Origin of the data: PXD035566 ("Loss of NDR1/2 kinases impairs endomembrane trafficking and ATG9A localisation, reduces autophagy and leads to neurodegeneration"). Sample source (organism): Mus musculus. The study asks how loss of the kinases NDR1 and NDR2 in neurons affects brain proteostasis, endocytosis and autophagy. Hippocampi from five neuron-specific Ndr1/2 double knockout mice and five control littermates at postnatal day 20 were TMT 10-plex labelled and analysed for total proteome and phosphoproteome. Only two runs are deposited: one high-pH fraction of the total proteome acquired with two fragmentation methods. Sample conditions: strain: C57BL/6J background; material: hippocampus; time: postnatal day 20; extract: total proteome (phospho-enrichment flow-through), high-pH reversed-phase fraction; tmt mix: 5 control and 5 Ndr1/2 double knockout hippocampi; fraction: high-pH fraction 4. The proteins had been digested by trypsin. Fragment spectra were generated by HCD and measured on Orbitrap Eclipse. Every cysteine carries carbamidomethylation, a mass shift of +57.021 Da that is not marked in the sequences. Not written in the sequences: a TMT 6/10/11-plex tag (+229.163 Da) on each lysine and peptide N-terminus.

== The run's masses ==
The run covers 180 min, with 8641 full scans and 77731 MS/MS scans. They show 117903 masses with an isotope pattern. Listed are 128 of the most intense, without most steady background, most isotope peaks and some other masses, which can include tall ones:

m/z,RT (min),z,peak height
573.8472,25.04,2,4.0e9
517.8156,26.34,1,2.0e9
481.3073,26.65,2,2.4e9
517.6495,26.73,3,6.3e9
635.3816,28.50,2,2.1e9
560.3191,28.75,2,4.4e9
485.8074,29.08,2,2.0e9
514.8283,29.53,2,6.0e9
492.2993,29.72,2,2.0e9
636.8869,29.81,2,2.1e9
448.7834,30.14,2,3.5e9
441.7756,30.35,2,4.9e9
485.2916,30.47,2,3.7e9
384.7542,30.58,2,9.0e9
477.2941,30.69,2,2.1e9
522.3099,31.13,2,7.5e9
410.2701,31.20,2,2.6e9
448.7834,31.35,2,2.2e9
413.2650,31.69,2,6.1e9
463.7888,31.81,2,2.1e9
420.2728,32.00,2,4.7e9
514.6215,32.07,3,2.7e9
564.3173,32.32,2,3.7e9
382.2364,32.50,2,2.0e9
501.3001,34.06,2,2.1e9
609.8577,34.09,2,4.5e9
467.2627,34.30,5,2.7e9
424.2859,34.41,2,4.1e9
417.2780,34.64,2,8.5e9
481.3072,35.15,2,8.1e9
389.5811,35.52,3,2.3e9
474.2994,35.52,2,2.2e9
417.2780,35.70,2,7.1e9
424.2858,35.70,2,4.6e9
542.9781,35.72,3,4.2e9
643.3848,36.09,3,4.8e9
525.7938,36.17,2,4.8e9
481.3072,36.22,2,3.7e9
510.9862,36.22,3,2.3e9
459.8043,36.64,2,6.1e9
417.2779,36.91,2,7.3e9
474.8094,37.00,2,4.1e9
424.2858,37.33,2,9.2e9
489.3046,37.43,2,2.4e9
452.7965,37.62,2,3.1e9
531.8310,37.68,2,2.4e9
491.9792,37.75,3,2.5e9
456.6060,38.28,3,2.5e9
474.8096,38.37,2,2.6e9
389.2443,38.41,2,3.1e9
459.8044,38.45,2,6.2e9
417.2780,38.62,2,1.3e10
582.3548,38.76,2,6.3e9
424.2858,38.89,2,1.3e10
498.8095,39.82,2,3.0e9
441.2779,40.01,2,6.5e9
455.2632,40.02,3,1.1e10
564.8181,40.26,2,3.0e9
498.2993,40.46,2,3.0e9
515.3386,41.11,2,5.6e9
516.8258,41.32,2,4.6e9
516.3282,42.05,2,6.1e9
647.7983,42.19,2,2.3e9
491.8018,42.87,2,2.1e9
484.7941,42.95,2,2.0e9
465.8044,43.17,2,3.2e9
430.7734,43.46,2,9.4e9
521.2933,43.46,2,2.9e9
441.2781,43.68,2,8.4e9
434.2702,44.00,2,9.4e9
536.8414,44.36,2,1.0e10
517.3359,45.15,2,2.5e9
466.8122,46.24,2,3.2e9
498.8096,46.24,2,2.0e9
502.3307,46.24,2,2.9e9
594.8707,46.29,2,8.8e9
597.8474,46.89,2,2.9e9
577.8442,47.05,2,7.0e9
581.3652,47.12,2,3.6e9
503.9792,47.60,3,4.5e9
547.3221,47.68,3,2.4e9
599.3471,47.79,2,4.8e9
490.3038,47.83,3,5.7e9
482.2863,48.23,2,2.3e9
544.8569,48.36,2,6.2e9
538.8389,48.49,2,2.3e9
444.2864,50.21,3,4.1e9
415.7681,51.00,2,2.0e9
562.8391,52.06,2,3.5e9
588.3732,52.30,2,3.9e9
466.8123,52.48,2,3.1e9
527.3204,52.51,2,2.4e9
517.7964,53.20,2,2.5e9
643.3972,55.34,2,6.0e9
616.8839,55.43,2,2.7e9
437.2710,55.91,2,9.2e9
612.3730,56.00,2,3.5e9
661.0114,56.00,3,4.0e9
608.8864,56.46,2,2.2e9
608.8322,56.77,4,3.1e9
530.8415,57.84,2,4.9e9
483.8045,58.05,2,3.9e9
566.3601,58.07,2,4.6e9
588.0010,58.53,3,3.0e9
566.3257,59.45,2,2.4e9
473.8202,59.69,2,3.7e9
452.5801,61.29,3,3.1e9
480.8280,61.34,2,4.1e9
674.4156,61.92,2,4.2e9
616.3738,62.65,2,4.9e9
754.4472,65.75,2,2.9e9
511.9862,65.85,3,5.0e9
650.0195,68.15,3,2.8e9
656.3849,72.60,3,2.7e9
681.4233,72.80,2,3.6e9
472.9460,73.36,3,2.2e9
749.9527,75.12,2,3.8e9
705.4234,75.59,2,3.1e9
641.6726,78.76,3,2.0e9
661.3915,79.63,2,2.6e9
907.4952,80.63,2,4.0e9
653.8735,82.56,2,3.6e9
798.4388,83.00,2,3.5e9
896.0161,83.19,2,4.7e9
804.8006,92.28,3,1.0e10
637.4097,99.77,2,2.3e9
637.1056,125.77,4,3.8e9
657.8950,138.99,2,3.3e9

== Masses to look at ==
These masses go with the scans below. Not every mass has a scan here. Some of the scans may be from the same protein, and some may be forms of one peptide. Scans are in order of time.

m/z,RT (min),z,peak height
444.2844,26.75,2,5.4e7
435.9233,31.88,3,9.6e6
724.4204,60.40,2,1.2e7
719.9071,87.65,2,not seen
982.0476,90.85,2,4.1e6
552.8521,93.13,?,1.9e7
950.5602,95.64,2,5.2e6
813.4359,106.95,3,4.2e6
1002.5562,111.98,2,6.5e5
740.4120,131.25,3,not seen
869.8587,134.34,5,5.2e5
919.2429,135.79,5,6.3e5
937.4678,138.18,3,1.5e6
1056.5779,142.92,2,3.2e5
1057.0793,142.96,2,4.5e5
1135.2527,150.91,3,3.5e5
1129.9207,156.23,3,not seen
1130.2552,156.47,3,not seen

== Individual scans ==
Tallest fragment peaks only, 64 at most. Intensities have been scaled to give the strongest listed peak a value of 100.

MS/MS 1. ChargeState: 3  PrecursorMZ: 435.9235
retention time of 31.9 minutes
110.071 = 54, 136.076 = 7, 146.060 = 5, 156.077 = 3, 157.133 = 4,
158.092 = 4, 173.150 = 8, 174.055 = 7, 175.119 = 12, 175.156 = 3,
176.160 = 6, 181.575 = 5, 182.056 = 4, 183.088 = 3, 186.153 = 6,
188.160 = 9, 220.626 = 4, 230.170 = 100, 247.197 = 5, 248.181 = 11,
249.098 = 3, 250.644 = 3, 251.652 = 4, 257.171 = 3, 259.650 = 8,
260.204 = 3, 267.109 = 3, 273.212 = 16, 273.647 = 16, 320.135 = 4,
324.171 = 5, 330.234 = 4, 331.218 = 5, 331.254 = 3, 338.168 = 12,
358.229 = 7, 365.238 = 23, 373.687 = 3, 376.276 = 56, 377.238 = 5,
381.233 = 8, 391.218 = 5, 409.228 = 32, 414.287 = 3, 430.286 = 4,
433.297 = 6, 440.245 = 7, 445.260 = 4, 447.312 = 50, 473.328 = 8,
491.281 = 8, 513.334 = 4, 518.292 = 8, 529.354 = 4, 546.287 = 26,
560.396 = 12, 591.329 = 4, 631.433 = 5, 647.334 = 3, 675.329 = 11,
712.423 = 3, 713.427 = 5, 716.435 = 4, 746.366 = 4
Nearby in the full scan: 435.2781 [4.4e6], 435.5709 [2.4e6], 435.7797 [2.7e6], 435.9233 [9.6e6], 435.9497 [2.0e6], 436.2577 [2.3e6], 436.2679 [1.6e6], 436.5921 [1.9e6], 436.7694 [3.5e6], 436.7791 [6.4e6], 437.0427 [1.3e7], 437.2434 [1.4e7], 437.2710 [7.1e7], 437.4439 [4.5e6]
Peptide: unassigned

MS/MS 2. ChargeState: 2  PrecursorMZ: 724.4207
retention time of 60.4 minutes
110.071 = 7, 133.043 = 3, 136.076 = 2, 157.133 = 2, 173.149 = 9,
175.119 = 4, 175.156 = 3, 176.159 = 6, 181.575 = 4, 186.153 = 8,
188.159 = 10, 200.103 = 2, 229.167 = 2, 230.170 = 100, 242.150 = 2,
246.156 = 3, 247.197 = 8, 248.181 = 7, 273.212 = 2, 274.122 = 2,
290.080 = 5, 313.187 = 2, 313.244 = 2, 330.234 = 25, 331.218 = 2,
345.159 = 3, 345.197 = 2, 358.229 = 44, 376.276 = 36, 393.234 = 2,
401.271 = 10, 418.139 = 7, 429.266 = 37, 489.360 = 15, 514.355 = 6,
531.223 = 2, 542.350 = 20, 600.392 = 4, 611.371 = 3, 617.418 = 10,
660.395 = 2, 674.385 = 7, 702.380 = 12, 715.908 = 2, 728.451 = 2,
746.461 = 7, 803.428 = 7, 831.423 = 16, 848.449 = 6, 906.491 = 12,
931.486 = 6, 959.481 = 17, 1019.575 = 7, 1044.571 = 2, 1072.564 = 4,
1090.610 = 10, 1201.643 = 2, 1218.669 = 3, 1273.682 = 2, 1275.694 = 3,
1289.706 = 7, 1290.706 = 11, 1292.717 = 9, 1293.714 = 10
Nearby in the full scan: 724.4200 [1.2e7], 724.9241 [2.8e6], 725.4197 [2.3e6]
Peptide: QALCEQLK
Estimated confidence: confident
Matched peaks:
110.071 = 7 <unknown>, 133.043 = 3 <imm(C(cam))>, 136.076 = 2 <unknown>, 157.133 = 2 <unknown>, 173.149 = 9 <unknown>,
175.119 = 4 <unknown>, 175.156 = 3 <unknown>, 176.159 = 6 <unknown>, 181.575 = 4 <unknown>, 186.153 = 8 <unknown>,
188.159 = 10 <unknown>, 200.103 = 2 <unknown>, 229.167 = 2 <unknown>, 230.170 = 100 <whole tag>, 242.150 = 2 <internal QL>,
246.156 = 3 <unknown>, 247.197 = 8 <unknown>, 248.181 = 7 <unknown>, 273.212 = 2 <unknown>, 274.122 = 2 <internal LC>,
290.080 = 5 <internal CE>, 313.187 = 2 <unknown>, 313.244 = 2 <unknown>, 330.234 = 25 <a1>, 331.218 = 2 <unknown>,
345.159 = 3 <internal ALC>, 345.197 = 2 <unknown>, 358.229 = 44 <b1>, 376.276 = 36 <y1>, 393.234 = 2 <unknown>,
401.271 = 10 <a2>, 418.139 = 7 <internal CEQ>, 429.266 = 37 <b2>, 489.360 = 15 <y2>, 514.355 = 6 <a3>,
531.223 = 2 <internal LCEQ>, 542.350 = 20 <b3>, 600.392 = 4 <y3-NH3>, 611.371 = 3 <unknown>, 617.418 = 10 <y3>,
660.395 = 2 <unknown>, 674.385 = 7 <a4>, 702.380 = 12 <b4>, 715.908 = 2 <precursor-NH3 2+>, 728.451 = 2 <y4-H2O>,
746.461 = 7 <y4>, 803.428 = 7 <a5>, 831.423 = 16 <b5>, 848.449 = 6 <unknown>, 906.491 = 12 <y5>,
931.486 = 6 <a6>, 959.481 = 17 <b6>, 1019.575 = 7 <y6>, 1044.571 = 2 <a7>, 1072.564 = 4 <b7>,
1090.610 = 10 <y7>, 1201.643 = 2 <unknown>, 1218.669 = 3 <unknown>, 1273.682 = 2 <unknown>, 1275.694 = 3 <unknown>,
1289.706 = 7 <unknown>, 1290.706 = 11 <unknown>, 1292.717 = 9 <unknown>, 1293.714 = 10 <unknown>

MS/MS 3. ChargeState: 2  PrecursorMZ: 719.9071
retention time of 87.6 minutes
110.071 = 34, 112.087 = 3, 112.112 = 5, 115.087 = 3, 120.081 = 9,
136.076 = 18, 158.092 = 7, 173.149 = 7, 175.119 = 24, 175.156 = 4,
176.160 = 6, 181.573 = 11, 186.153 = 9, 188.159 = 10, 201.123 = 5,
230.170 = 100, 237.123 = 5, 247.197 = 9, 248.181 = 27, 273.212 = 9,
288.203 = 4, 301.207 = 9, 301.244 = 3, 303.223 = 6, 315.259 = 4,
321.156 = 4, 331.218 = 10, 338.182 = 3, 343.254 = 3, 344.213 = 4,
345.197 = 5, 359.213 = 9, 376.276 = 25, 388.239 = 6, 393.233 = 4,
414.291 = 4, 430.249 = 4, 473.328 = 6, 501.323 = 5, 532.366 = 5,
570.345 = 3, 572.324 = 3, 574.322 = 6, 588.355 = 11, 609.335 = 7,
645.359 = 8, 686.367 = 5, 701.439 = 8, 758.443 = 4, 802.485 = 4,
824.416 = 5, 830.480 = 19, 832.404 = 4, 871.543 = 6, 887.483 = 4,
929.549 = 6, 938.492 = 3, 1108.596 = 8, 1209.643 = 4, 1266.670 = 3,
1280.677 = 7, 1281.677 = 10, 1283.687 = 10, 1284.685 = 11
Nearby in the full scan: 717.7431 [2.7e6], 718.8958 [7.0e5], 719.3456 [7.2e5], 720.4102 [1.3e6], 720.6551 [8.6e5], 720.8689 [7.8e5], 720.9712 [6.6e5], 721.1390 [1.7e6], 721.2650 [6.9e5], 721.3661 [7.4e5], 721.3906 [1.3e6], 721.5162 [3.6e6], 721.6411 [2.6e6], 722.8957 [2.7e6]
Peptide: TGLSLEVATYR
Estimated confidence: confident
Matched peaks:
110.071 = 34 <unknown>, 112.087 = 3 <imm(R-NH3)>, 112.112 = 5 <unknown>, 115.087 = 3 <unknown>, 120.081 = 9 <unknown>,
136.076 = 18 <imm(Y)>, 158.092 = 7 <y1-NH3>, 173.149 = 7 <unknown>, 175.119 = 24 <y1>, 175.156 = 4 <unknown>,
176.160 = 6 <unknown>, 181.573 = 11 <unknown>, 186.153 = 9 <unknown>, 188.159 = 10 <unknown>, 201.123 = 5 <unknown>,
230.170 = 100 <whole tag>, 237.123 = 5 <unknown>, 247.197 = 9 <unknown>, 248.181 = 27 <unknown>, 273.212 = 9 <unknown>,
288.203 = 4 <unknown>, 301.207 = 9 <unknown>, 301.244 = 3 <unknown>, 303.223 = 6 <a1>, 315.259 = 4 <unknown>,
321.156 = 4 <y2-NH3>, 331.218 = 10 <b1>, 338.182 = 3 <y2>, 343.254 = 3 <unknown>, 344.213 = 4 <unknown>,
345.197 = 5 <unknown>, 359.213 = 9 <unknown>, 376.276 = 25 <unknown>, 388.239 = 6 <b2>, 393.233 = 4 <unknown>,
414.291 = 4 <unknown>, 430.249 = 4 <unknown>, 473.328 = 6 <a3>, 501.323 = 5 <b3>, 532.366 = 5 <unknown>,
570.345 = 3 <b4-H2O>, 572.324 = 3 <unknown>, 574.322 = 6 <unknown>, 588.355 = 11 <b4>, 609.335 = 7 <y5>,
645.359 = 8 <unknown>, 686.367 = 5 <unknown>, 701.439 = 8 <b5>, 758.443 = 4 <unknown>, 802.485 = 4 <a6>,
824.416 = 5 <unknown>, 830.480 = 19 <b6>, 832.404 = 4 <unknown>, 871.543 = 6 <unknown>, 887.483 = 4 <unknown>,
929.549 = 6 <b7>, 938.492 = 3 <y8>, 1108.596 = 8 <y10>, 1209.643 = 4 <unknown>, 1266.670 = 3 <unknown>,
1280.677 = 7 <unknown>, 1281.677 = 10 <unknown>, 1283.687 = 10 <unknown>, 1284.685 = 11 <unknown>

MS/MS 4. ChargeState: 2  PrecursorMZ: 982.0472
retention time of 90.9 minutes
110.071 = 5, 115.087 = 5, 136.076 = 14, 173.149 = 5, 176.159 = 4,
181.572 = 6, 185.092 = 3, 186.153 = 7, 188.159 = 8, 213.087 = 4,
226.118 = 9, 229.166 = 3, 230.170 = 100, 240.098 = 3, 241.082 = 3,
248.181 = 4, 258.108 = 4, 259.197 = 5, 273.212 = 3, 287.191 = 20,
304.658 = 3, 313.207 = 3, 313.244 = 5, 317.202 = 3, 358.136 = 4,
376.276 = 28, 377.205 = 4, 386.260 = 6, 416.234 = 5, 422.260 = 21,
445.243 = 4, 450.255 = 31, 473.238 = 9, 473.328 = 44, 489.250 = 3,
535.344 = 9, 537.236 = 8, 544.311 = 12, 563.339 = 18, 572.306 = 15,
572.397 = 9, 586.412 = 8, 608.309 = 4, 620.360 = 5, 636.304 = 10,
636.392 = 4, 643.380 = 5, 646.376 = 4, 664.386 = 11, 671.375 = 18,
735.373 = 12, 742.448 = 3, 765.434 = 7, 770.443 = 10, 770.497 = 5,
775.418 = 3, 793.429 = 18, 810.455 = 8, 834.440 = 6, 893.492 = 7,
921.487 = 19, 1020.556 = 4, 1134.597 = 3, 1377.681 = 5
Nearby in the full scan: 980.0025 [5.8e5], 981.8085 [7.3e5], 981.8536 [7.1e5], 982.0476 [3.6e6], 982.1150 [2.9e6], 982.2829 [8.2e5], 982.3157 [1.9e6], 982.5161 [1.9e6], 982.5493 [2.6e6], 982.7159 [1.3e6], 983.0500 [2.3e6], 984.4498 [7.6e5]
Peptide: GYLTEQVNQDLPK
Estimated confidence: confident
Matched peaks:
110.071 = 5 <unknown>, 115.087 = 5 <unknown>, 136.076 = 14 <imm(Y)>, 173.149 = 5 <unknown>, 176.159 = 4 <unknown>,
181.572 = 6 <unknown>, 185.092 = 3 <unknown>, 186.153 = 7 <unknown>, 188.159 = 8 <unknown>, 213.087 = 4 <unknown>,
226.118 = 9 <unknown>, 229.166 = 3 <unknown>, 230.170 = 100 <whole tag>, 240.098 = 3 <internal EQ-H2O>, 241.082 = 3 <unknown>,
248.181 = 4 <unknown>, 258.108 = 4 <internal EQ>, 259.197 = 5 <a1>, 273.212 = 3 <unknown>, 287.191 = 20 <b1>,
304.658 = 3 <unknown>, 313.207 = 3 <unknown>, 313.244 = 5 <unknown>, 317.202 = 3 <unknown>, 358.136 = 4 <internal NQD>,
376.276 = 28 <y1>, 377.205 = 4 <unknown>, 386.260 = 6 <unknown>, 416.234 = 5 <unknown>, 422.260 = 21 <a2>,
445.243 = 4 <unknown>, 450.255 = 31 <b2>, 473.238 = 9 <unknown>, 473.328 = 44 <y2>, 489.250 = 3 <unknown>,
535.344 = 9 <a3>, 537.236 = 8 <unknown>, 544.311 = 12 <unknown>, 563.339 = 18 <b3>, 572.306 = 15 <unknown>,
572.397 = 9 <unknown>, 586.412 = 8 <y3>, 608.309 = 4 <unknown>, 620.360 = 5 <unknown>, 636.304 = 10 <unknown>,
636.392 = 4 <a4>, 643.380 = 5 <unknown>, 646.376 = 4 <b4-H2O>, 664.386 = 11 <b4>, 671.375 = 18 <unknown>,
735.373 = 12 <unknown>, 742.448 = 3 <unknown>, 765.434 = 7 <a5>, 770.443 = 10 <unknown>, 770.497 = 5 <unknown>,
775.418 = 3 <b5-H2O>, 793.429 = 18 <b5>, 810.455 = 8 <unknown>, 834.440 = 6 <unknown>, 893.492 = 7 <a6>,
921.487 = 19 <b6>, 1020.556 = 4 <b7>, 1134.597 = 3 <b8>, 1377.681 = 5 <b10>
Probably co-isolated: M[Oxidation]CVVVYPQEGNSGAEETTDDLEEQHKPIFKPTPVK, charge 5, m/z 981.91; its peaks: 537.236 = b2 | 572.397 = y3 | 636.304 = b3 | 735.373 = b4 | 770.497 = y5 | 834.440 = b5

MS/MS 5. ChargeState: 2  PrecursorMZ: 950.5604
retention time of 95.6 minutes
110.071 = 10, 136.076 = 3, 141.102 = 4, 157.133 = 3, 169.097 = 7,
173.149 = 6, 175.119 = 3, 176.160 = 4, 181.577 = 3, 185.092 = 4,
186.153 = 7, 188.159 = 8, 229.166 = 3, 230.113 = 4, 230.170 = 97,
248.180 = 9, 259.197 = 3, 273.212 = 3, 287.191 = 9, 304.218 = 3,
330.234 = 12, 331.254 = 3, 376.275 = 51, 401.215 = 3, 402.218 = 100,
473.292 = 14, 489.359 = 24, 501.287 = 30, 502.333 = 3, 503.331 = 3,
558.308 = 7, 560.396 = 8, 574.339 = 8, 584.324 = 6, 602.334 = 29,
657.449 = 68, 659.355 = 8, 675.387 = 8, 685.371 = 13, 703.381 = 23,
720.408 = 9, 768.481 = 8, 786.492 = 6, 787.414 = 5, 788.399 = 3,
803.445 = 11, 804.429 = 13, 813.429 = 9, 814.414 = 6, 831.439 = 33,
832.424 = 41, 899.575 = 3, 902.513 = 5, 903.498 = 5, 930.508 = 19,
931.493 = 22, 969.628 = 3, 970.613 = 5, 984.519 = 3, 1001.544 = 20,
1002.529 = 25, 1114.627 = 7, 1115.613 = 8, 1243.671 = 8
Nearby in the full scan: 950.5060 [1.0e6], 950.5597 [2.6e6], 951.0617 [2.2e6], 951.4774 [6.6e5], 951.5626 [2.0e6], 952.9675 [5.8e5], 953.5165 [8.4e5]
Peptide: GDVTTQVALQ[Deamidated]PALK
Estimated confidence: confident
Matched peaks:
110.071 = 10 <unknown>, 136.076 = 3 <unknown>, 141.102 = 4 <internal PA-CO>, 157.133 = 3 <unknown>, 169.097 = 7 <internal PA>,
173.149 = 6 <unknown>, 175.119 = 3 <unknown>, 176.160 = 4 <unknown>, 181.577 = 3 <unknown>, 185.092 = 4 <unknown>,
186.153 = 7 <unknown>, 188.159 = 8 <unknown>, 229.166 = 3 <unknown>, 230.113 = 4 <internal TQ>, 230.170 = 97 <whole tag>,
248.180 = 9 <unknown>, 259.197 = 3 <a1>, 273.212 = 3 <unknown>, 287.191 = 9 <b1>, 304.218 = 3 <unknown>,
330.234 = 12 <unknown>, 331.254 = 3 <unknown>, 376.275 = 51 <y1>, 401.215 = 3 <unknown>, 402.218 = 100 <b2>,
473.292 = 14 <a3>, 489.359 = 24 <y2>, 501.287 = 30 <b3>, 502.333 = 3 <unknown>, 503.331 = 3 <unknown>,
558.308 = 7 <unknown>, 560.396 = 8 <y3>, 574.339 = 8 <a4>, 584.324 = 6 <b4-H2O>, 602.334 = 29 <b4>,
657.449 = 68 <y4>, 659.355 = 8 <unknown>, 675.387 = 8 <a5>, 685.371 = 13 <b5-H2O>, 703.381 = 23 <b5>,
720.408 = 9 <unknown>, 768.481 = 8 <unknown>, 786.492 = 6 <y5>, 787.414 = 5 <unknown>, 788.399 = 3 <unknown>,
803.445 = 11 <a6>, 804.429 = 13 <unknown>, 813.429 = 9 <b6-H2O>, 814.414 = 6 <b6-NH3>, 831.439 = 33 <b6>,
832.424 = 41 <unknown>, 899.575 = 3 <y6>, 902.513 = 5 <a7>, 903.498 = 5 <unknown>, 930.508 = 19 <b7>,
931.493 = 22 <unknown>, 969.628 = 3 <unknown>, 970.613 = 5 <y7>, 984.519 = 3 <b8-NH3>, 1001.544 = 20 <b8>,
1002.529 = 25 <unknown>, 1114.627 = 7 <b9>, 1115.613 = 8 <unknown>, 1243.671 = 8 <b10>

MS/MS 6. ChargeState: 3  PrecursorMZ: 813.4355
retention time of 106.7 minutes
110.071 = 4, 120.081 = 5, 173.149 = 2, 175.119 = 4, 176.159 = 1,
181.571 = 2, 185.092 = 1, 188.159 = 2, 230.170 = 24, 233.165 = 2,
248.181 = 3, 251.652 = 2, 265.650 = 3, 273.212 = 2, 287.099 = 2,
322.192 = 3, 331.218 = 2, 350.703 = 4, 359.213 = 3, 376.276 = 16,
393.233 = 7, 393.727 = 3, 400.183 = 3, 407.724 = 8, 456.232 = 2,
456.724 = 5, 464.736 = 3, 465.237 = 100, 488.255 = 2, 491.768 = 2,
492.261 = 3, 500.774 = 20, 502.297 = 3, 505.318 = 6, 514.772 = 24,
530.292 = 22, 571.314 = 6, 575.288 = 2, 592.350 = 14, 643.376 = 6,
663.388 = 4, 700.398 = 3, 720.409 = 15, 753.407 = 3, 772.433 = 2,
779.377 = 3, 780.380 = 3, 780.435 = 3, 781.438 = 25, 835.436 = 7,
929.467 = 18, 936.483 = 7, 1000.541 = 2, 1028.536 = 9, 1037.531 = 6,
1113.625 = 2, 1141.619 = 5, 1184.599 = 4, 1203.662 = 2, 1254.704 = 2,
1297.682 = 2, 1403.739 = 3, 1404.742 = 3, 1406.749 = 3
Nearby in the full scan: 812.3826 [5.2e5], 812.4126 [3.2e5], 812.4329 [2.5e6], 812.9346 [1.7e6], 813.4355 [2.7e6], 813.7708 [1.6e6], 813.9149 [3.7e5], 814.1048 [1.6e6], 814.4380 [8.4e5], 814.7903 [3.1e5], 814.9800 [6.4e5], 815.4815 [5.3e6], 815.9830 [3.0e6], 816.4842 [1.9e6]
Peptide: YHLGNDVILFTTDGASEK
Estimated confidence: confident
Matched peaks:
110.071 = 4 <imm(H)>, 120.081 = 5 <imm(F)>, 173.149 = 2 <unknown>, 175.119 = 4 <unknown>, 176.159 = 1 <unknown>,
181.571 = 2 <unknown>, 185.092 = 1 <unknown>, 188.159 = 2 <unknown>, 230.170 = 24 <whole tag>, 233.165 = 2 <unknown>,
248.181 = 3 <unknown>, 251.652 = 2 <unknown>, 265.650 = 3 <b2 2+>, 273.212 = 2 <unknown>, 287.099 = 2 <internal GND>,
322.192 = 3 <b3 2+>, 331.218 = 2 <unknown>, 350.703 = 4 <b4 2+>, 359.213 = 3 <unknown>, 376.276 = 16 <y1>,
393.233 = 7 <b1>, 393.727 = 3 <unknown>, 400.183 = 3 <internal LGND>, 407.724 = 8 <b5 2+>, 456.232 = 2 <b6-H2O 2+>,
456.724 = 5 <b6-NH3 2+>, 464.736 = 3 <unknown>, 465.237 = 100 <b6 2+>, 488.255 = 2 <unknown>, 491.768 = 2 <unknown>,
492.261 = 3 <unknown>, 500.774 = 20 <unknown>, 502.297 = 3 <a2>, 505.318 = 6 <y2>, 514.772 = 24 <b7 2+>,
530.292 = 22 <b2>, 571.314 = 6 <b8 2+>, 575.288 = 2 <unknown>, 592.350 = 14 <y3>, 643.376 = 6 <b3>,
663.388 = 4 <y4>, 700.398 = 3 <b4>, 720.409 = 15 <y5>, 753.407 = 3 <unknown>, 772.433 = 2 <unknown>,
779.377 = 3 <unknown>, 780.380 = 3 <unknown>, 780.435 = 3 <unknown>, 781.438 = 25 <unknown>, 835.436 = 7 <y6>,
929.467 = 18 <b6>, 936.483 = 7 <y7>, 1000.541 = 2 <a7>, 1028.536 = 9 <b7>, 1037.531 = 6 <y8>,
1113.625 = 2 <a8>, 1141.619 = 5 <b8>, 1184.599 = 4 <y9>, 1203.662 = 2 <unknown>, 1254.704 = 2 <b9>,
1297.682 = 2 <y10>, 1403.739 = 3 <unknown>, 1404.742 = 3 <unknown>, 1406.749 = 3 <unknown>

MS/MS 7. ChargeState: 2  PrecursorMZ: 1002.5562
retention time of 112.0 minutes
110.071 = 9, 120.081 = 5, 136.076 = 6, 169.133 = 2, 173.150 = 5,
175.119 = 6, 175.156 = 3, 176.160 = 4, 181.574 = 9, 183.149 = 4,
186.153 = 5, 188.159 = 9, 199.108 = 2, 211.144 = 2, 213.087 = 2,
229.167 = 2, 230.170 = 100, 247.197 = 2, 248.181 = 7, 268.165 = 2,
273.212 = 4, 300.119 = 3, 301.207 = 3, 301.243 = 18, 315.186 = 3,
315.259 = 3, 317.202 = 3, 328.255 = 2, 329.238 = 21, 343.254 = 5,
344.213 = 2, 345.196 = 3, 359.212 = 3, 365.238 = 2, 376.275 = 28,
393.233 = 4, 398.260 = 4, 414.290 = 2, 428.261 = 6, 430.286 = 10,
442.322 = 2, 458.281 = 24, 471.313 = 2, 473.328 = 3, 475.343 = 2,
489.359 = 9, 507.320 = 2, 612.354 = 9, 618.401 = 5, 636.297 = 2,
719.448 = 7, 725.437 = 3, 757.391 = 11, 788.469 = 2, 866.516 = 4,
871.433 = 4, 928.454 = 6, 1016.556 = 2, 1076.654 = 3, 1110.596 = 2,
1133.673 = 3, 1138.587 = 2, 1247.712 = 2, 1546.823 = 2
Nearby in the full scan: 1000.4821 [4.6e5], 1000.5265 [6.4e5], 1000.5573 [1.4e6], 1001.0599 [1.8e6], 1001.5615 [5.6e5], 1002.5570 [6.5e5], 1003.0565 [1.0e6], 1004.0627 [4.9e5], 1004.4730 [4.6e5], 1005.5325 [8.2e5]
Peptide: VEPSDNGPLFTELK
Estimated confidence: confident
Matched peaks:
110.071 = 9 <unknown>, 120.081 = 5 <imm(F)>, 136.076 = 6 <unknown>, 169.133 = 2 <unknown>, 173.150 = 5 <unknown>,
175.119 = 6 <unknown>, 175.156 = 3 <unknown>, 176.160 = 4 <unknown>, 181.574 = 9 <unknown>, 183.149 = 4 <unknown>,
186.153 = 5 <unknown>, 188.159 = 9 <unknown>, 199.108 = 2 <unknown>, 211.144 = 2 <unknown>, 213.087 = 2 <unknown>,
229.167 = 2 <unknown>, 230.170 = 100 <whole tag>, 247.197 = 2 <unknown>, 248.181 = 7 <unknown>, 268.165 = 2 <internal GPL>,
273.212 = 4 <unknown>, 300.119 = 3 <internal PSD>, 301.207 = 3 <unknown>, 301.243 = 18 <a1>, 315.186 = 3 <unknown>,
315.259 = 3 <unknown>, 317.202 = 3 <unknown>, 328.255 = 2 <unknown>, 329.238 = 21 <b1>, 343.254 = 5 <unknown>,
344.213 = 2 <unknown>, 345.196 = 3 <unknown>, 359.212 = 3 <unknown>, 365.238 = 2 <unknown>, 376.275 = 28 <y1>,
393.233 = 4 <unknown>, 398.260 = 4 <unknown>, 414.290 = 2 <unknown>, 428.261 = 6 <unknown>, 430.286 = 10 <a2>,
442.322 = 2 <unknown>, 458.281 = 24 <b2>, 471.313 = 2 <unknown>, 473.328 = 3 <unknown>, 475.343 = 2 <unknown>,
489.359 = 9 <y2>, 507.320 = 2 <unknown>, 612.354 = 9 <unknown>, 618.401 = 5 <y3>, 636.297 = 2 <unknown>,
719.448 = 7 <y4>, 725.437 = 3 <unknown>, 757.391 = 11 <b5>, 788.469 = 2 <unknown>, 866.516 = 4 <y5>,
871.433 = 4 <b6>, 928.454 = 6 <b7>, 1016.556 = 2 <unknown>, 1076.654 = 3 <y7>, 1110.596 = 2 <a9>,
1133.673 = 3 <y8>, 1138.587 = 2 <b9>, 1247.712 = 2 <y9>, 1546.823 = 2 <y12>

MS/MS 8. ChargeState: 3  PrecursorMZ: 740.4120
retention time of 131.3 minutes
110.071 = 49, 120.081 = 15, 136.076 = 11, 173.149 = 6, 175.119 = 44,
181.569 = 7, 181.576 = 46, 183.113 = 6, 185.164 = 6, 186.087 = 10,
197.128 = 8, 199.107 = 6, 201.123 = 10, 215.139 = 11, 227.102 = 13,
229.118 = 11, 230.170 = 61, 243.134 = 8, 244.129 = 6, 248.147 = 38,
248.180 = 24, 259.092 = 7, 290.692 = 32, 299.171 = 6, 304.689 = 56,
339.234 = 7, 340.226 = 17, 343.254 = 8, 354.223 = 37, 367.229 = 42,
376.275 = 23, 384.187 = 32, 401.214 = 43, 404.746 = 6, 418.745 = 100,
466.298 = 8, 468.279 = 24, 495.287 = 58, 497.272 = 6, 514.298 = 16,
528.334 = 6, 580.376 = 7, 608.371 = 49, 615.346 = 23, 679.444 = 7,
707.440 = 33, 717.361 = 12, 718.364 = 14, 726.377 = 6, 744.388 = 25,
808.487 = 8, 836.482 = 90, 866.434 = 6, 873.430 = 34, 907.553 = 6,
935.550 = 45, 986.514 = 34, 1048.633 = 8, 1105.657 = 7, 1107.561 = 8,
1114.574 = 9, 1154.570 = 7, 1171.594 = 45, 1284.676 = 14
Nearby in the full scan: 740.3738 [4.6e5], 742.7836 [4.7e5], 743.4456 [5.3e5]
Peptide: HQLVEVIGQLEETLPER
Estimated confidence: confident
Matched peaks:
110.071 = 49 <imm(H)>, 120.081 = 15 <unknown>, 136.076 = 11 <unknown>, 173.149 = 6 <unknown>, 175.119 = 44 <y1>,
181.569 = 7 <unknown>, 181.576 = 46 <unknown>, 183.113 = 6 <unknown>, 185.164 = 6 <unknown>, 186.087 = 10 <internal GQ>,
197.128 = 8 <internal TL-H2O>, 199.107 = 6 <internal PE-CO>, 201.123 = 10 <internal VE-CO>, 215.139 = 11 <internal TL>, 227.102 = 13 <internal PE>,
229.118 = 11 <internal VE>, 230.170 = 61 <whole tag>, 243.134 = 8 <internal LE>, 244.129 = 6 <unknown>, 248.147 = 38 <b2 2+>,
248.180 = 24 <unknown>, 259.092 = 7 <internal EE>, 290.692 = 32 <unknown>, 299.171 = 6 <y5-H2O 2+>, 304.689 = 56 <b3 2+>,
339.234 = 7 <a1>, 340.226 = 17 <unknown>, 343.254 = 8 <unknown>, 354.223 = 37 <b4 2+>, 367.229 = 42 <b1>,
376.275 = 23 <unknown>, 384.187 = 32 <y3-NH3>, 401.214 = 43 <y3>, 404.746 = 6 <unknown>, 418.745 = 100 <b5 2+>,
466.298 = 8 <unknown>, 468.279 = 24 <b6 2+>, 495.287 = 58 <b2>, 497.272 = 6 <y4-NH3>, 514.298 = 16 <y4>,
528.334 = 6 <unknown>, 580.376 = 7 <a3>, 608.371 = 49 <b3>, 615.346 = 23 <y5>, 679.444 = 7 <a4>,
707.440 = 33 <b4>, 717.361 = 12 <unknown>, 718.364 = 14 <unknown>, 726.377 = 6 <y6-H2O>, 744.388 = 25 <y6>,
808.487 = 8 <a5>, 836.482 = 90 <b5>, 866.434 = 6 <unknown>, 873.430 = 34 <y7>, 907.553 = 6 <a6>,
935.550 = 45 <b6>, 986.514 = 34 <y8>, 1048.633 = 8 <b7>, 1105.657 = 7 <b8>, 1107.561 = 8 <unknown>,
1114.574 = 9 <y9>, 1154.570 = 7 <y10-NH3>, 1171.594 = 45 <y10>, 1284.676 = 14 <y11>

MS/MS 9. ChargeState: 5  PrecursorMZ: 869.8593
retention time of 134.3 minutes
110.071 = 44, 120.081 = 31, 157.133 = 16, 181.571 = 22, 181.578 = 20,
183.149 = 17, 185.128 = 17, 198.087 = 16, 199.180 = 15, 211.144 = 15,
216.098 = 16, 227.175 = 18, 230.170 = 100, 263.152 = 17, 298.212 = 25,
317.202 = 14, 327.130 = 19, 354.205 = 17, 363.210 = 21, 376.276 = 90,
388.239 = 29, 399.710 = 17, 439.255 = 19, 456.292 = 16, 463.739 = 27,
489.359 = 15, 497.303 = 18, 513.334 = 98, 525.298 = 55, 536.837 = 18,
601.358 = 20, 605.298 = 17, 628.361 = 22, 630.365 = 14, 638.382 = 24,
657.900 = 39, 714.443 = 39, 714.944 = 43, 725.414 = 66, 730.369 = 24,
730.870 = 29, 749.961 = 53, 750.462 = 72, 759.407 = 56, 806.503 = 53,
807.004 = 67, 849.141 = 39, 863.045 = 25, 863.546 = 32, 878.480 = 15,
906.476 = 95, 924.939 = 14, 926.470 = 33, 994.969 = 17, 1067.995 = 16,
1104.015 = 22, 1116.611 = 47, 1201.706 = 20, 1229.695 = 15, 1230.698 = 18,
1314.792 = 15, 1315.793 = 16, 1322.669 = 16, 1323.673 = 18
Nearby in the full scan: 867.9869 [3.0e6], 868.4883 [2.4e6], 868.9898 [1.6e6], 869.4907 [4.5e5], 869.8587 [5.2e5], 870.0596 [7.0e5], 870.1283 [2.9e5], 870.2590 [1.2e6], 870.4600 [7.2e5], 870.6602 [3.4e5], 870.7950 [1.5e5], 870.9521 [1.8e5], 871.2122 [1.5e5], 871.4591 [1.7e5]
Peptide: SAHLCQPEGIHICDGTEAENTAILALLEEQGLIRK
Estimated confidence: confident
Matched peaks:
110.071 = 44 <imm(H)>, 120.081 = 31 <unknown>, 157.133 = 16 <unknown>, 181.571 = 22 <unknown>, 181.578 = 20 <unknown>,
183.149 = 17 <unknown>, 185.128 = 17 <unknown>, 198.087 = 16 <unknown>, 199.180 = 15 <unknown>, 211.144 = 15 <unknown>,
216.098 = 16 <unknown>, 227.175 = 18 <unknown>, 230.170 = 100 <whole tag>, 263.152 = 17 <b3 2+>, 298.212 = 25 <internal AIL>,
317.202 = 14 <b1>, 327.130 = 19 <unknown>, 354.205 = 17 <unknown>, 363.210 = 21 <unknown>, 376.276 = 90 <y1>,
388.239 = 29 <b2>, 399.710 = 17 <b5 2+>, 439.255 = 19 <unknown>, 456.292 = 16 <unknown>, 463.739 = 27 <b6 2+>,
489.359 = 15 <unknown>, 497.303 = 18 <a3>, 513.334 = 98 <unknown>, 525.298 = 55 <b3>, 536.837 = 18 <y7 2+>,
601.358 = 20 <y8 2+>, 605.298 = 17 <b9 2+>, 628.361 = 22 <unknown>, 630.365 = 14 <unknown>, 638.382 = 24 <b4>,
657.900 = 39 <y9 2+>, 714.443 = 39 <y10 2+>, 714.944 = 43 <y10 2+ iso1>, 725.414 = 66 <unknown>, 730.369 = 24 <b11 2+>,
730.870 = 29 <b11 2+ iso1>, 749.961 = 53 <y11 2+>, 750.462 = 72 <y11 2+ iso1>, 759.407 = 56 <unknown>, 806.503 = 53 <y12 2+>,
807.004 = 67 <y12 2+ iso1>, 849.141 = 39 <unknown>, 863.045 = 25 <y13 2+>, 863.546 = 32 <y13 2+ iso1>, 878.480 = 15 <unknown>,
906.476 = 95 <unknown>, 924.939 = 14 <unknown>, 926.470 = 33 <b6>, 994.969 = 17 <b16-NH3 2+>, 1067.995 = 16 <b17 2+>,
1104.015 = 22 <unknown>, 1116.611 = 47 <unknown>, 1201.706 = 20 <y8>, 1229.695 = 15 <unknown>, 1230.698 = 18 <unknown>,
1314.792 = 15 <y9>, 1315.793 = 16 <y9 iso1>, 1322.669 = 16 <b10>, 1323.673 = 18 <b10 iso1>

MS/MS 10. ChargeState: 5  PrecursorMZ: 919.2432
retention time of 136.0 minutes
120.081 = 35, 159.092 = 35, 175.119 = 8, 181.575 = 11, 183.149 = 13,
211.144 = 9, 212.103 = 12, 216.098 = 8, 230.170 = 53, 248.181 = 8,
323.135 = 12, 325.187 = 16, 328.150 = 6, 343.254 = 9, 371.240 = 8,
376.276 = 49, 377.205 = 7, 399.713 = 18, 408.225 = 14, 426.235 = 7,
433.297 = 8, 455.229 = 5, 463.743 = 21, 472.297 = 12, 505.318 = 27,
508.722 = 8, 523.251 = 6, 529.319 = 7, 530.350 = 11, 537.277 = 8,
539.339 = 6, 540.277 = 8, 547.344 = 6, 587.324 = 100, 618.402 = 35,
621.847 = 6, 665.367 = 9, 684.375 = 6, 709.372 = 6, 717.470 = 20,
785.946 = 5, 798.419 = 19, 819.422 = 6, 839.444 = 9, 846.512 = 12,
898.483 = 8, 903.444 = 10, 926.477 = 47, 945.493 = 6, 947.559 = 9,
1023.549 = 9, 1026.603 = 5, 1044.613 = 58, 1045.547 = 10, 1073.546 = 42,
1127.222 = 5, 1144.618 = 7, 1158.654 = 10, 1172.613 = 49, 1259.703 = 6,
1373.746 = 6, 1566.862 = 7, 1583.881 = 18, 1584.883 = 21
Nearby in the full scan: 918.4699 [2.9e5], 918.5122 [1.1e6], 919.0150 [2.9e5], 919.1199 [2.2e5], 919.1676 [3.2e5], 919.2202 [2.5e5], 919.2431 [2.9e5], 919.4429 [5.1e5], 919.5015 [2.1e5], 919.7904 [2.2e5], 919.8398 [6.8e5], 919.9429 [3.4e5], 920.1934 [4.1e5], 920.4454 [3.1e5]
Peptide: none found

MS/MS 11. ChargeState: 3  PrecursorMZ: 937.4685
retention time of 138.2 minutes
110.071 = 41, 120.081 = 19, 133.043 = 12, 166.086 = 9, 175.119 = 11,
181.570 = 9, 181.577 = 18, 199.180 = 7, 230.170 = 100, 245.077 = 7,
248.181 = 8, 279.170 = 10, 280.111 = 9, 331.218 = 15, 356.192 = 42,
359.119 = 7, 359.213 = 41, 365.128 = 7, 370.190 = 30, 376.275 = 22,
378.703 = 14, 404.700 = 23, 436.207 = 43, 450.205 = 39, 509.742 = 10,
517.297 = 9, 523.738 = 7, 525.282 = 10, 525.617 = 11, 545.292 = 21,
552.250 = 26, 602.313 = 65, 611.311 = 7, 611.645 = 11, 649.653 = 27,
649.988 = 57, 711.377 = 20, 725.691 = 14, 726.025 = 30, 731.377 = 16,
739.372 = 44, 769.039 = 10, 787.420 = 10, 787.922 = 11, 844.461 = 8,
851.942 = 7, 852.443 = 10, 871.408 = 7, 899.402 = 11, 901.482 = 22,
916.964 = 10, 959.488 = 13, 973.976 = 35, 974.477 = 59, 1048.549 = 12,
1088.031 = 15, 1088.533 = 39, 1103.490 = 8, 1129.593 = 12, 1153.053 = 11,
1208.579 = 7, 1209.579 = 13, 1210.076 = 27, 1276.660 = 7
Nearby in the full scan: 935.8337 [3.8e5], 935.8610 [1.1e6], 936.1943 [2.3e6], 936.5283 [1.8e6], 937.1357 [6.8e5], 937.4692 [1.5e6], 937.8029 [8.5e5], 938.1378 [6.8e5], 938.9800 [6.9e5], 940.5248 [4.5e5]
Peptide: unknown

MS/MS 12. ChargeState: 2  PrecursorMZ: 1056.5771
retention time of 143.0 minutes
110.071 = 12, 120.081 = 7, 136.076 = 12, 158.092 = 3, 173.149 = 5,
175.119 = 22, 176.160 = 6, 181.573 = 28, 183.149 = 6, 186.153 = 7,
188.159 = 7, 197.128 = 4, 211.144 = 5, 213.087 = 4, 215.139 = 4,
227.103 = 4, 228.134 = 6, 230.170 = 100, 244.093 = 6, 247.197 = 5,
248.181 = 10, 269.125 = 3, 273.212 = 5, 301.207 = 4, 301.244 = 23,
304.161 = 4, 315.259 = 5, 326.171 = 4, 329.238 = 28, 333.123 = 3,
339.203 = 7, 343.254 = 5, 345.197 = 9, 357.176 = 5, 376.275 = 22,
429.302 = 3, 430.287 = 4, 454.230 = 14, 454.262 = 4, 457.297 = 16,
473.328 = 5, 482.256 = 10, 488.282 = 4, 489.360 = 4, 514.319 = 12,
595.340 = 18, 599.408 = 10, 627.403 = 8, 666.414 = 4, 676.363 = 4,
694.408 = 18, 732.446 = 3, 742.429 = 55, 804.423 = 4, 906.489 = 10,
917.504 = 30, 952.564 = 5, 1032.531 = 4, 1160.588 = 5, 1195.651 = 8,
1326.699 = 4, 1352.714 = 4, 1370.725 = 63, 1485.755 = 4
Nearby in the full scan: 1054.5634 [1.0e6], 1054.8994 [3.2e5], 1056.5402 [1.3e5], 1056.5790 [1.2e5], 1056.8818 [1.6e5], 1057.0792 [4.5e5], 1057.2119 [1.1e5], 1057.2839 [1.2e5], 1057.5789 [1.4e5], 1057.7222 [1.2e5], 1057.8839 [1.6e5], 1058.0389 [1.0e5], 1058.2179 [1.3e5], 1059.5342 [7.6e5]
Peptide: VQGLDPLQDLQSTLAER
Estimated confidence: confident
Matched peaks:
110.071 = 12 <unknown>, 120.081 = 7 <unknown>, 136.076 = 12 <unknown>, 158.092 = 3 <y1-NH3>, 173.149 = 5 <unknown>,
175.119 = 22 <y1>, 176.160 = 6 <unknown>, 181.573 = 28 <unknown>, 183.149 = 6 <internal PL-CO>, 186.153 = 7 <unknown>,
188.159 = 7 <unknown>, 197.128 = 4 <internal TL-H2O>, 211.144 = 5 <internal PL>, 213.087 = 4 <internal DP>, 215.139 = 4 <internal TL>,
227.103 = 4 <unknown>, 228.134 = 6 <unknown>, 230.170 = 100 <whole tag>, 244.093 = 6 <internal QD>, 247.197 = 5 <unknown>,
248.181 = 10 <unknown>, 269.125 = 3 <unknown>, 273.212 = 5 <unknown>, 301.207 = 4 <unknown>, 301.244 = 23 <a1>,
304.161 = 4 <y2>, 315.259 = 5 <unknown>, 326.171 = 4 <internal LDP>, 329.238 = 28 <b1>, 333.123 = 3 <unknown>,
339.203 = 7 <internal PLQ>, 343.254 = 5 <unknown>, 345.197 = 9 <unknown>, 357.176 = 5 <internal LQD>, 376.275 = 22 <unknown>,
429.302 = 3 <a2>, 430.287 = 4 <unknown>, 454.230 = 14 <internal DPLQ>, 454.262 = 4 <unknown>, 457.297 = 16 <b2>,
473.328 = 5 <unknown>, 482.256 = 10 <unknown>, 488.282 = 4 <y4>, 489.360 = 4 <unknown>, 514.319 = 12 <b3>,
595.340 = 18 <unknown>, 599.408 = 10 <a4>, 627.403 = 8 <b4>, 666.414 = 4 <unknown>, 676.363 = 4 <y6>,
694.408 = 18 <unknown>, 732.446 = 3 <unknown>, 742.429 = 55 <b5>, 804.423 = 4 <y7>, 906.489 = 10 <unknown>,
917.504 = 30 <y8>, 952.564 = 5 <b7>, 1032.531 = 4 <y9>, 1160.588 = 5 <y10>, 1195.651 = 8 <b9>,
1326.699 = 4 <unknown>, 1352.714 = 4 <y12-H2O>, 1370.725 = 63 <y12>, 1485.755 = 4 <y13>

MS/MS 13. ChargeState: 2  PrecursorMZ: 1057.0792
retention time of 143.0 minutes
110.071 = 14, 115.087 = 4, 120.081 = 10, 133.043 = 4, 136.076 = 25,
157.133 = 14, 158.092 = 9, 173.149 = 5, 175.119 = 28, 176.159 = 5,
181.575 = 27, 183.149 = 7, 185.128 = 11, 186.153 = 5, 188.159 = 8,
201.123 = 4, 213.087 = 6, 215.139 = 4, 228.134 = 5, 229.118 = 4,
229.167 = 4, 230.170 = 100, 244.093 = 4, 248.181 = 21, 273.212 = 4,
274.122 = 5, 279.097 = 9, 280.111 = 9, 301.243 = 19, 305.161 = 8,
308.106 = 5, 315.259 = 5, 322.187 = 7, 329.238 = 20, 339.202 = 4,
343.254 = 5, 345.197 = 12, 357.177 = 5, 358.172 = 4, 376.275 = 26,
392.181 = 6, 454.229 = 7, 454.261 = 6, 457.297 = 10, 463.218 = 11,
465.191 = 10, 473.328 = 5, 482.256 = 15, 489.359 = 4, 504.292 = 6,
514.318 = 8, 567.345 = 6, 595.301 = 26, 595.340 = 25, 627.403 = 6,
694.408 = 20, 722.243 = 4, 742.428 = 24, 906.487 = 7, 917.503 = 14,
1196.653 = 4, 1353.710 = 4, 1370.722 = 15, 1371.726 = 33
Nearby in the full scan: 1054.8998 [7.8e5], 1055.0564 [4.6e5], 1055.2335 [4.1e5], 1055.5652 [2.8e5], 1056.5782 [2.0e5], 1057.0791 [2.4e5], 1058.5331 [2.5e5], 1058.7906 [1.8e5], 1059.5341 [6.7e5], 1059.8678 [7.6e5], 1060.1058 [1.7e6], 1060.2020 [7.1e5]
Peptide: VQGLDPLQDLQSTLAER at M+1
Estimated confidence: fairly confident
Matched peaks:
110.071 = 14 <unknown>, 115.087 = 4 <unknown>, 120.081 = 10 <unknown>, 133.043 = 4 <unknown>, 136.076 = 25 <unknown>,
157.133 = 14 <unknown>, 158.092 = 9 <y1-NH3>, 173.149 = 5 <unknown>, 175.119 = 28 <y1>, 176.159 = 5 <unknown>,
181.575 = 27 <unknown>, 183.149 = 7 <unknown>, 185.128 = 11 <unknown>, 186.153 = 5 <unknown>, 188.159 = 8 <unknown>,
201.123 = 4 <unknown>, 213.087 = 6 <unknown>, 215.139 = 4 <unknown>, 228.134 = 5 <unknown>, 229.118 = 4 <unknown>,
229.167 = 4 <unknown>, 230.170 = 100 <whole tag>, 244.093 = 4 <unknown>, 248.181 = 21 <unknown>, 273.212 = 4 <unknown>,
274.122 = 5 <unknown>, 279.097 = 9 <unknown>, 280.111 = 9 <unknown>, 301.243 = 19 <a1>, 305.161 = 8 <unknown>,
308.106 = 5 <unknown>, 315.259 = 5 <unknown>, 322.187 = 7 <unknown>, 329.238 = 20 <b1>, 339.202 = 4 <internal PLQ>,
343.254 = 5 <unknown>, 345.197 = 12 <unknown>, 357.177 = 5 <internal LQD>, 358.172 = 4 <y3-NH3>, 376.275 = 26 <unknown>,
392.181 = 6 <unknown>, 454.229 = 7 <internal DPLQ>, 454.261 = 6 <unknown>, 457.297 = 10 <b2>, 463.218 = 11 <unknown>,
465.191 = 10 <unknown>, 473.328 = 5 <unknown>, 482.256 = 15 <unknown>, 489.359 = 4 <unknown>, 504.292 = 6 <unknown>,
514.318 = 8 <b3>, 567.345 = 6 <unknown>, 595.301 = 26 <unknown>, 595.340 = 25 <unknown>, 627.403 = 6 <b4>,
694.408 = 20 <unknown>, 722.243 = 4 <unknown>, 742.428 = 24 <b5>, 906.487 = 7 <unknown>, 917.503 = 14 <y8>,
1196.653 = 4 <unknown>, 1353.710 = 4 <y12-NH3>, 1370.722 = 15 <y12>, 1371.726 = 33 <y12 iso1>

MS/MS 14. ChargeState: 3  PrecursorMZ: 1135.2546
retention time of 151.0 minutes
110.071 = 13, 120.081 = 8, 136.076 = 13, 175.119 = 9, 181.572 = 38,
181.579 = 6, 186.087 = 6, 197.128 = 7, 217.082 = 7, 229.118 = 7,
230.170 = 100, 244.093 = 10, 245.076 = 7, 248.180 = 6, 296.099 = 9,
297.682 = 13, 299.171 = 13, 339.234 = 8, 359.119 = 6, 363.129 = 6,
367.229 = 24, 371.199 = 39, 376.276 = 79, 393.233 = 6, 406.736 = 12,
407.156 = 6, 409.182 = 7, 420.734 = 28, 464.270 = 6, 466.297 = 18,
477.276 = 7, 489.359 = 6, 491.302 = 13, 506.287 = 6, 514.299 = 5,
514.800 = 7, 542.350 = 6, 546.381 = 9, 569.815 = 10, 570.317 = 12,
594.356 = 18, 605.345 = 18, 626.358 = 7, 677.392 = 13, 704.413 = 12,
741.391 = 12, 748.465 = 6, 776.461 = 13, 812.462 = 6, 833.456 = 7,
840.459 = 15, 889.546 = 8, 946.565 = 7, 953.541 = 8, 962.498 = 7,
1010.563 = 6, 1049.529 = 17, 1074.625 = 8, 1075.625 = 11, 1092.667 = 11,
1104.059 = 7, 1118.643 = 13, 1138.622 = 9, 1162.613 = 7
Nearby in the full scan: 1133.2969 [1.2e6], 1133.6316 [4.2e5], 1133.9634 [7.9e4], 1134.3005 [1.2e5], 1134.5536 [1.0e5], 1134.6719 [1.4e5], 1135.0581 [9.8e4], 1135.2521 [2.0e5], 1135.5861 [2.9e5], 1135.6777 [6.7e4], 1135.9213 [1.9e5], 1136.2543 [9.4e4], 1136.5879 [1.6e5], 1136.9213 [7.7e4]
Peptide: HVQM[Oxidation]VLGQLIDENYLDQLSEEVNDK
Estimated confidence: confident
Matched peaks:
110.071 = 13 <imm(H)>, 120.081 = 8 <unknown>, 136.076 = 13 <imm(Y)>, 175.119 = 9 <unknown>, 181.572 = 38 <unknown>,
181.579 = 6 <unknown>, 186.087 = 6 <internal GQ>, 197.128 = 7 <unknown>, 217.082 = 7 <internal SE>, 229.118 = 7 <internal ID>,
230.170 = 100 <whole tag>, 244.093 = 10 <internal EN>, 245.076 = 7 <internal DE>, 248.180 = 6 <unknown>, 296.099 = 9 <unknown>,
297.682 = 13 <b3 2+>, 299.171 = 13 <internal LGQ>, 339.234 = 8 <a1>, 359.119 = 6 <internal DEN>, 363.129 = 6 <unknown>,
367.229 = 24 <b1>, 371.199 = 39 <b4 2+>, 376.276 = 79 <y1>, 393.233 = 6 <unknown>, 406.736 = 12 <unknown>,
407.156 = 6 <internal ENY>, 409.182 = 7 <unknown>, 420.734 = 28 <b5 2+>, 464.270 = 6 <unknown>, 466.297 = 18 <b2>,
477.276 = 7 <b6 2+>, 489.359 = 6 <unknown>, 491.302 = 13 <y2>, 506.287 = 6 <unknown>, 514.299 = 5 <unknown>,
514.800 = 7 <unknown>, 542.350 = 6 <unknown>, 546.381 = 9 <unknown>, 569.815 = 10 <b8 2+>, 570.317 = 12 <b8 2+ iso1>,
594.356 = 18 <b3>, 605.345 = 18 <y3>, 626.358 = 7 <b9 2+>, 677.392 = 13 <b4-CH4SO>, 704.413 = 12 <y4>,
741.391 = 12 <b4>, 748.465 = 6 <unknown>, 776.461 = 13 <b5-CH4SO>, 812.462 = 6 <a5>, 833.456 = 7 <y5>,
840.459 = 15 <b5>, 889.546 = 8 <b6-CH4SO>, 946.565 = 7 <b7-CH4SO>, 953.541 = 8 <b6>, 962.498 = 7 <y6>,
1010.563 = 6 <b7>, 1049.529 = 17 <y7>, 1074.625 = 8 <b8-CH4SO>, 1075.625 = 11 <unknown>, 1092.667 = 11 <unknown>,
1104.059 = 7 <unknown>, 1118.643 = 13 <unknown>, 1138.622 = 9 <b8>, 1162.613 = 7 <y8>

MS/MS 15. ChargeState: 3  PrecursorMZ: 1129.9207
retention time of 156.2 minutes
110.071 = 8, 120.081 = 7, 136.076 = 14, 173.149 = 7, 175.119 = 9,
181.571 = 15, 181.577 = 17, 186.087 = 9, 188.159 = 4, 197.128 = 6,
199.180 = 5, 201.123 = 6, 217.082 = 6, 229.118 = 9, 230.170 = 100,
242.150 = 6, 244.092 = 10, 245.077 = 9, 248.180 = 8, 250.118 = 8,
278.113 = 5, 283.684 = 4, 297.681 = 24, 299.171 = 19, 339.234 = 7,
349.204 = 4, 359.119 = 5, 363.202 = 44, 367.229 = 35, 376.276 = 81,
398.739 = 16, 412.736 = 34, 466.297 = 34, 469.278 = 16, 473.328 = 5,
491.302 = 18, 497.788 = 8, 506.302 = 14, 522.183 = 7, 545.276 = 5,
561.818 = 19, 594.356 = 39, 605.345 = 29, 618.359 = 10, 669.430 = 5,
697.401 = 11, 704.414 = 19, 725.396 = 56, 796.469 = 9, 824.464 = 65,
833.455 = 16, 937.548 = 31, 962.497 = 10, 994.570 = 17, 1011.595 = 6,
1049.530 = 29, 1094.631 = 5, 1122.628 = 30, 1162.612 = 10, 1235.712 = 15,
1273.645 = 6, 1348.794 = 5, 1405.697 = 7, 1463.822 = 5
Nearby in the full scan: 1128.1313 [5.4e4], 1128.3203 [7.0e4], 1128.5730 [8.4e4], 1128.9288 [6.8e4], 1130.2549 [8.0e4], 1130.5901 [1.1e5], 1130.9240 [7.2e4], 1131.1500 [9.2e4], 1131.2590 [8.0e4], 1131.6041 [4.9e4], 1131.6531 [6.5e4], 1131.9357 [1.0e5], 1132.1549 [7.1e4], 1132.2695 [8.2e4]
Relative to scan 14, this peptide measures about 16.00 Da lighter. Recurring here: that scan's y1, y2, y3, y4, y5, y6, y7 and y8. Shifted by that mass, divided by the ion's charge: that scan's b4 to 725.396, b4 2+ to 363.202, b5 to 824.464, b5 2+ to 412.736, b6 to 937.548.
Peptide: HVQMVLGQLIDENYLDQLSEEVNDK
Estimated confidence: confident
Matched peaks:
110.071 = 8 <imm(H)>, 120.081 = 7 <unknown>, 136.076 = 14 <imm(Y)>, 173.149 = 7 <unknown>, 175.119 = 9 <unknown>,
181.571 = 15 <unknown>, 181.577 = 17 <unknown>, 186.087 = 9 <internal GQ>, 188.159 = 4 <unknown>, 197.128 = 6 <unknown>,
199.180 = 5 <unknown>, 201.123 = 6 <internal LS>, 217.082 = 6 <internal SE>, 229.118 = 9 <internal ID>, 230.170 = 100 <whole tag>,
242.150 = 6 <internal QL>, 244.092 = 10 <internal EN>, 245.077 = 9 <internal DE>, 248.180 = 8 <unknown>, 250.118 = 8 <internal NY-CO>,
278.113 = 5 <internal NY>, 283.684 = 4 <unknown>, 297.681 = 24 <b3 2+>, 299.171 = 19 <internal LGQ>, 339.234 = 7 <a1>,
349.204 = 4 <unknown>, 359.119 = 5 <internal DEN>, 363.202 = 44 <b4 2+>, 367.229 = 35 <b1>, 376.276 = 81 <y1>,
398.739 = 16 <unknown>, 412.736 = 34 <b5 2+>, 466.297 = 34 <b2>, 469.278 = 16 <b6 2+>, 473.328 = 5 <unknown>,
491.302 = 18 <y2>, 497.788 = 8 <b7 2+>, 506.302 = 14 <unknown>, 522.183 = 7 <internal DENY>, 545.276 = 5 <unknown>,
561.818 = 19 <b8 2+>, 594.356 = 39 <b3>, 605.345 = 29 <y3>, 618.359 = 10 <b9 2+>, 669.430 = 5 <unknown>,
697.401 = 11 <a4>, 704.414 = 19 <y4>, 725.396 = 56 <b4>, 796.469 = 9 <a5>, 824.464 = 65 <b5>,
833.455 = 16 <y5>, 937.548 = 31 <b6>, 962.497 = 10 <y6>, 994.570 = 17 <b7>, 1011.595 = 6 <unknown>,
1049.530 = 29 <y7>, 1094.631 = 5 <a8>, 1122.628 = 30 <b8>, 1162.612 = 10 <y8>, 1235.712 = 15 <b9>,
1273.645 = 6 <y9-NH3>, 1348.794 = 5 <b10>, 1405.697 = 7 <y10>, 1463.822 = 5 <b11>

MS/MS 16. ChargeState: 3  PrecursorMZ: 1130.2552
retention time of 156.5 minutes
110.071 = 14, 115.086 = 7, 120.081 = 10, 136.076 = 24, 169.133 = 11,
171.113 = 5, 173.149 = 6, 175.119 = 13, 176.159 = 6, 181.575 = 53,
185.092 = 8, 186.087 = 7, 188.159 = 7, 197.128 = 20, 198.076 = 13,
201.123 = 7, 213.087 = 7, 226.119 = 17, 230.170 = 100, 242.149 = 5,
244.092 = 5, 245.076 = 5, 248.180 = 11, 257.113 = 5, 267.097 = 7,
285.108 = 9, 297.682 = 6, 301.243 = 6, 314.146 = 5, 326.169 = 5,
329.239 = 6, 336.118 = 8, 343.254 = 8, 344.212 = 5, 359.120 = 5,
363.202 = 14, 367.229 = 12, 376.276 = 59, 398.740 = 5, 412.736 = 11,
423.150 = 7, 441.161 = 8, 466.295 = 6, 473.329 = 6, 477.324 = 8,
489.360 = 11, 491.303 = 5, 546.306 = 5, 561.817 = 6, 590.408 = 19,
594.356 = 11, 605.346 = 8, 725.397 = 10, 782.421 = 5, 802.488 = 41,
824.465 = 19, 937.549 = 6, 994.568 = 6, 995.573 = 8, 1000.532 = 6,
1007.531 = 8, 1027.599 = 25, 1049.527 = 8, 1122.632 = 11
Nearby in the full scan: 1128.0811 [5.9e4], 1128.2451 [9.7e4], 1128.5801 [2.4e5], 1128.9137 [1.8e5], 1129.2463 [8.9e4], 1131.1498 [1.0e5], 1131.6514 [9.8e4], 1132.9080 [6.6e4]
Peptide: HVQMVLGQLIDENYLDQLSEEVNDK at M+1
Estimated confidence: confident
Matched peaks:
110.071 = 14 <imm(H)>, 115.086 = 7 <unknown>, 120.081 = 10 <unknown>, 136.076 = 24 <imm(Y)>, 169.133 = 11 <unknown>,
171.113 = 5 <unknown>, 173.149 = 6 <unknown>, 175.119 = 13 <unknown>, 176.159 = 6 <unknown>, 181.575 = 53 <unknown>,
185.092 = 8 <unknown>, 186.087 = 7 <unknown>, 188.159 = 7 <unknown>, 197.128 = 20 <unknown>, 198.076 = 13 <unknown>,
201.123 = 7 <unknown>, 213.087 = 7 <unknown>, 226.119 = 17 <unknown>, 230.170 = 100 <whole tag>, 242.149 = 5 <unknown>,
244.092 = 5 <unknown>, 245.076 = 5 <unknown>, 248.180 = 11 <unknown>, 257.113 = 5 <unknown>, 267.097 = 7 <unknown>,
285.108 = 9 <unknown>, 297.682 = 6 <b3 2+>, 301.243 = 6 <unknown>, 314.146 = 5 <unknown>, 326.169 = 5 <unknown>,
329.239 = 6 <unknown>, 336.118 = 8 <unknown>, 343.254 = 8 <unknown>, 344.212 = 5 <unknown>, 359.120 = 5 <internal DEN>,
363.202 = 14 <b4 2+>, 367.229 = 12 <b1>, 376.276 = 59 <y1>, 398.740 = 5 <unknown>, 412.736 = 11 <b5 2+>,
423.150 = 7 <unknown>, 441.161 = 8 <unknown>, 466.295 = 6 <b2>, 473.329 = 6 <unknown>, 477.324 = 8 <unknown>,
489.360 = 11 <unknown>, 491.303 = 5 <y2>, 546.306 = 5 <unknown>, 561.817 = 6 <b8 2+>, 590.408 = 19 <unknown>,
594.356 = 11 <b3>, 605.346 = 8 <y3>, 725.397 = 10 <b4>, 782.421 = 5 <unknown>, 802.488 = 41 <unknown>,
824.465 = 19 <b5>, 937.549 = 6 <b6>, 994.568 = 6 <b7>, 995.573 = 8 <b7 iso1>, 1000.532 = 6 <unknown>,
1007.531 = 8 <unknown>, 1027.599 = 25 <unknown>, 1049.527 = 8 <y7>, 1122.632 = 11 <b8>

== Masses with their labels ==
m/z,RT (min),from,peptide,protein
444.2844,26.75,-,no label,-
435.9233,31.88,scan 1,no label,-
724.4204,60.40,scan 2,QALCEQLK,Ufl1
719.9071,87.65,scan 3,TGLSLEVATYR,Synm
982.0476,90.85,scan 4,GYLTEQVNQDLPK,Pck2
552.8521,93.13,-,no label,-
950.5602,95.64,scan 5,GDVTTQVALQ[Deamidated]PALK,Sod2
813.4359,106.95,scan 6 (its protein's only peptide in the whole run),YHLGNDVILFTTDGASEK,Glb1 (rests on one peptide)
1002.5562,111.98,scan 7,VEPSDNGPLFTELK,Vrk1
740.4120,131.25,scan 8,HQLVEVIGQLEETLPER,Synm
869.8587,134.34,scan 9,SAHLCQPEGIHICDGTEAENTAILALLEEQGLIRK,Pck2
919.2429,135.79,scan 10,no label,-
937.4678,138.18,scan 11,no label,-
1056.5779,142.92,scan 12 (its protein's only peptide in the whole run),VQGLDPLQDLQSTLAER,Abtb2 (rests on one peptide)
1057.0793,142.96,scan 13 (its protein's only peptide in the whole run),VQGLDPLQDLQSTLAER at M+1,Abtb2 (rests on one peptide)
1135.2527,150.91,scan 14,HVQM[Oxidation]VLGQLIDENYLDQLSEEVNDK,Ufl1
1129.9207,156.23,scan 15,HVQMVLGQLIDENYLDQLSEEVNDK,Ufl1
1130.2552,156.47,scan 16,HVQMVLGQLIDENYLDQLSEEVNDK at M+1,Ufl1

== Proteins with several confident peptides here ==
- Scans 2, 14, 15 and 16: 2 peptides of E3 UFM1-protein ligase 1 (Ufl1, Q8CCJ3). These scans cover residues 106-130 and 669-676 of its 793 residues.
- Scans 3 and 8: 2 peptides of Synemin (Synm, Q70IV5). These scans cover residues 302-312 and 947-963 of its 1561 residues.
- Scans 4 and 9: 2 peptides of Phosphoenolpyruvate carboxykinase [GTP], mitochondrial (Pck2, Q8BH04). These scans cover residues 51-85 and 612-624 of its 640 residues.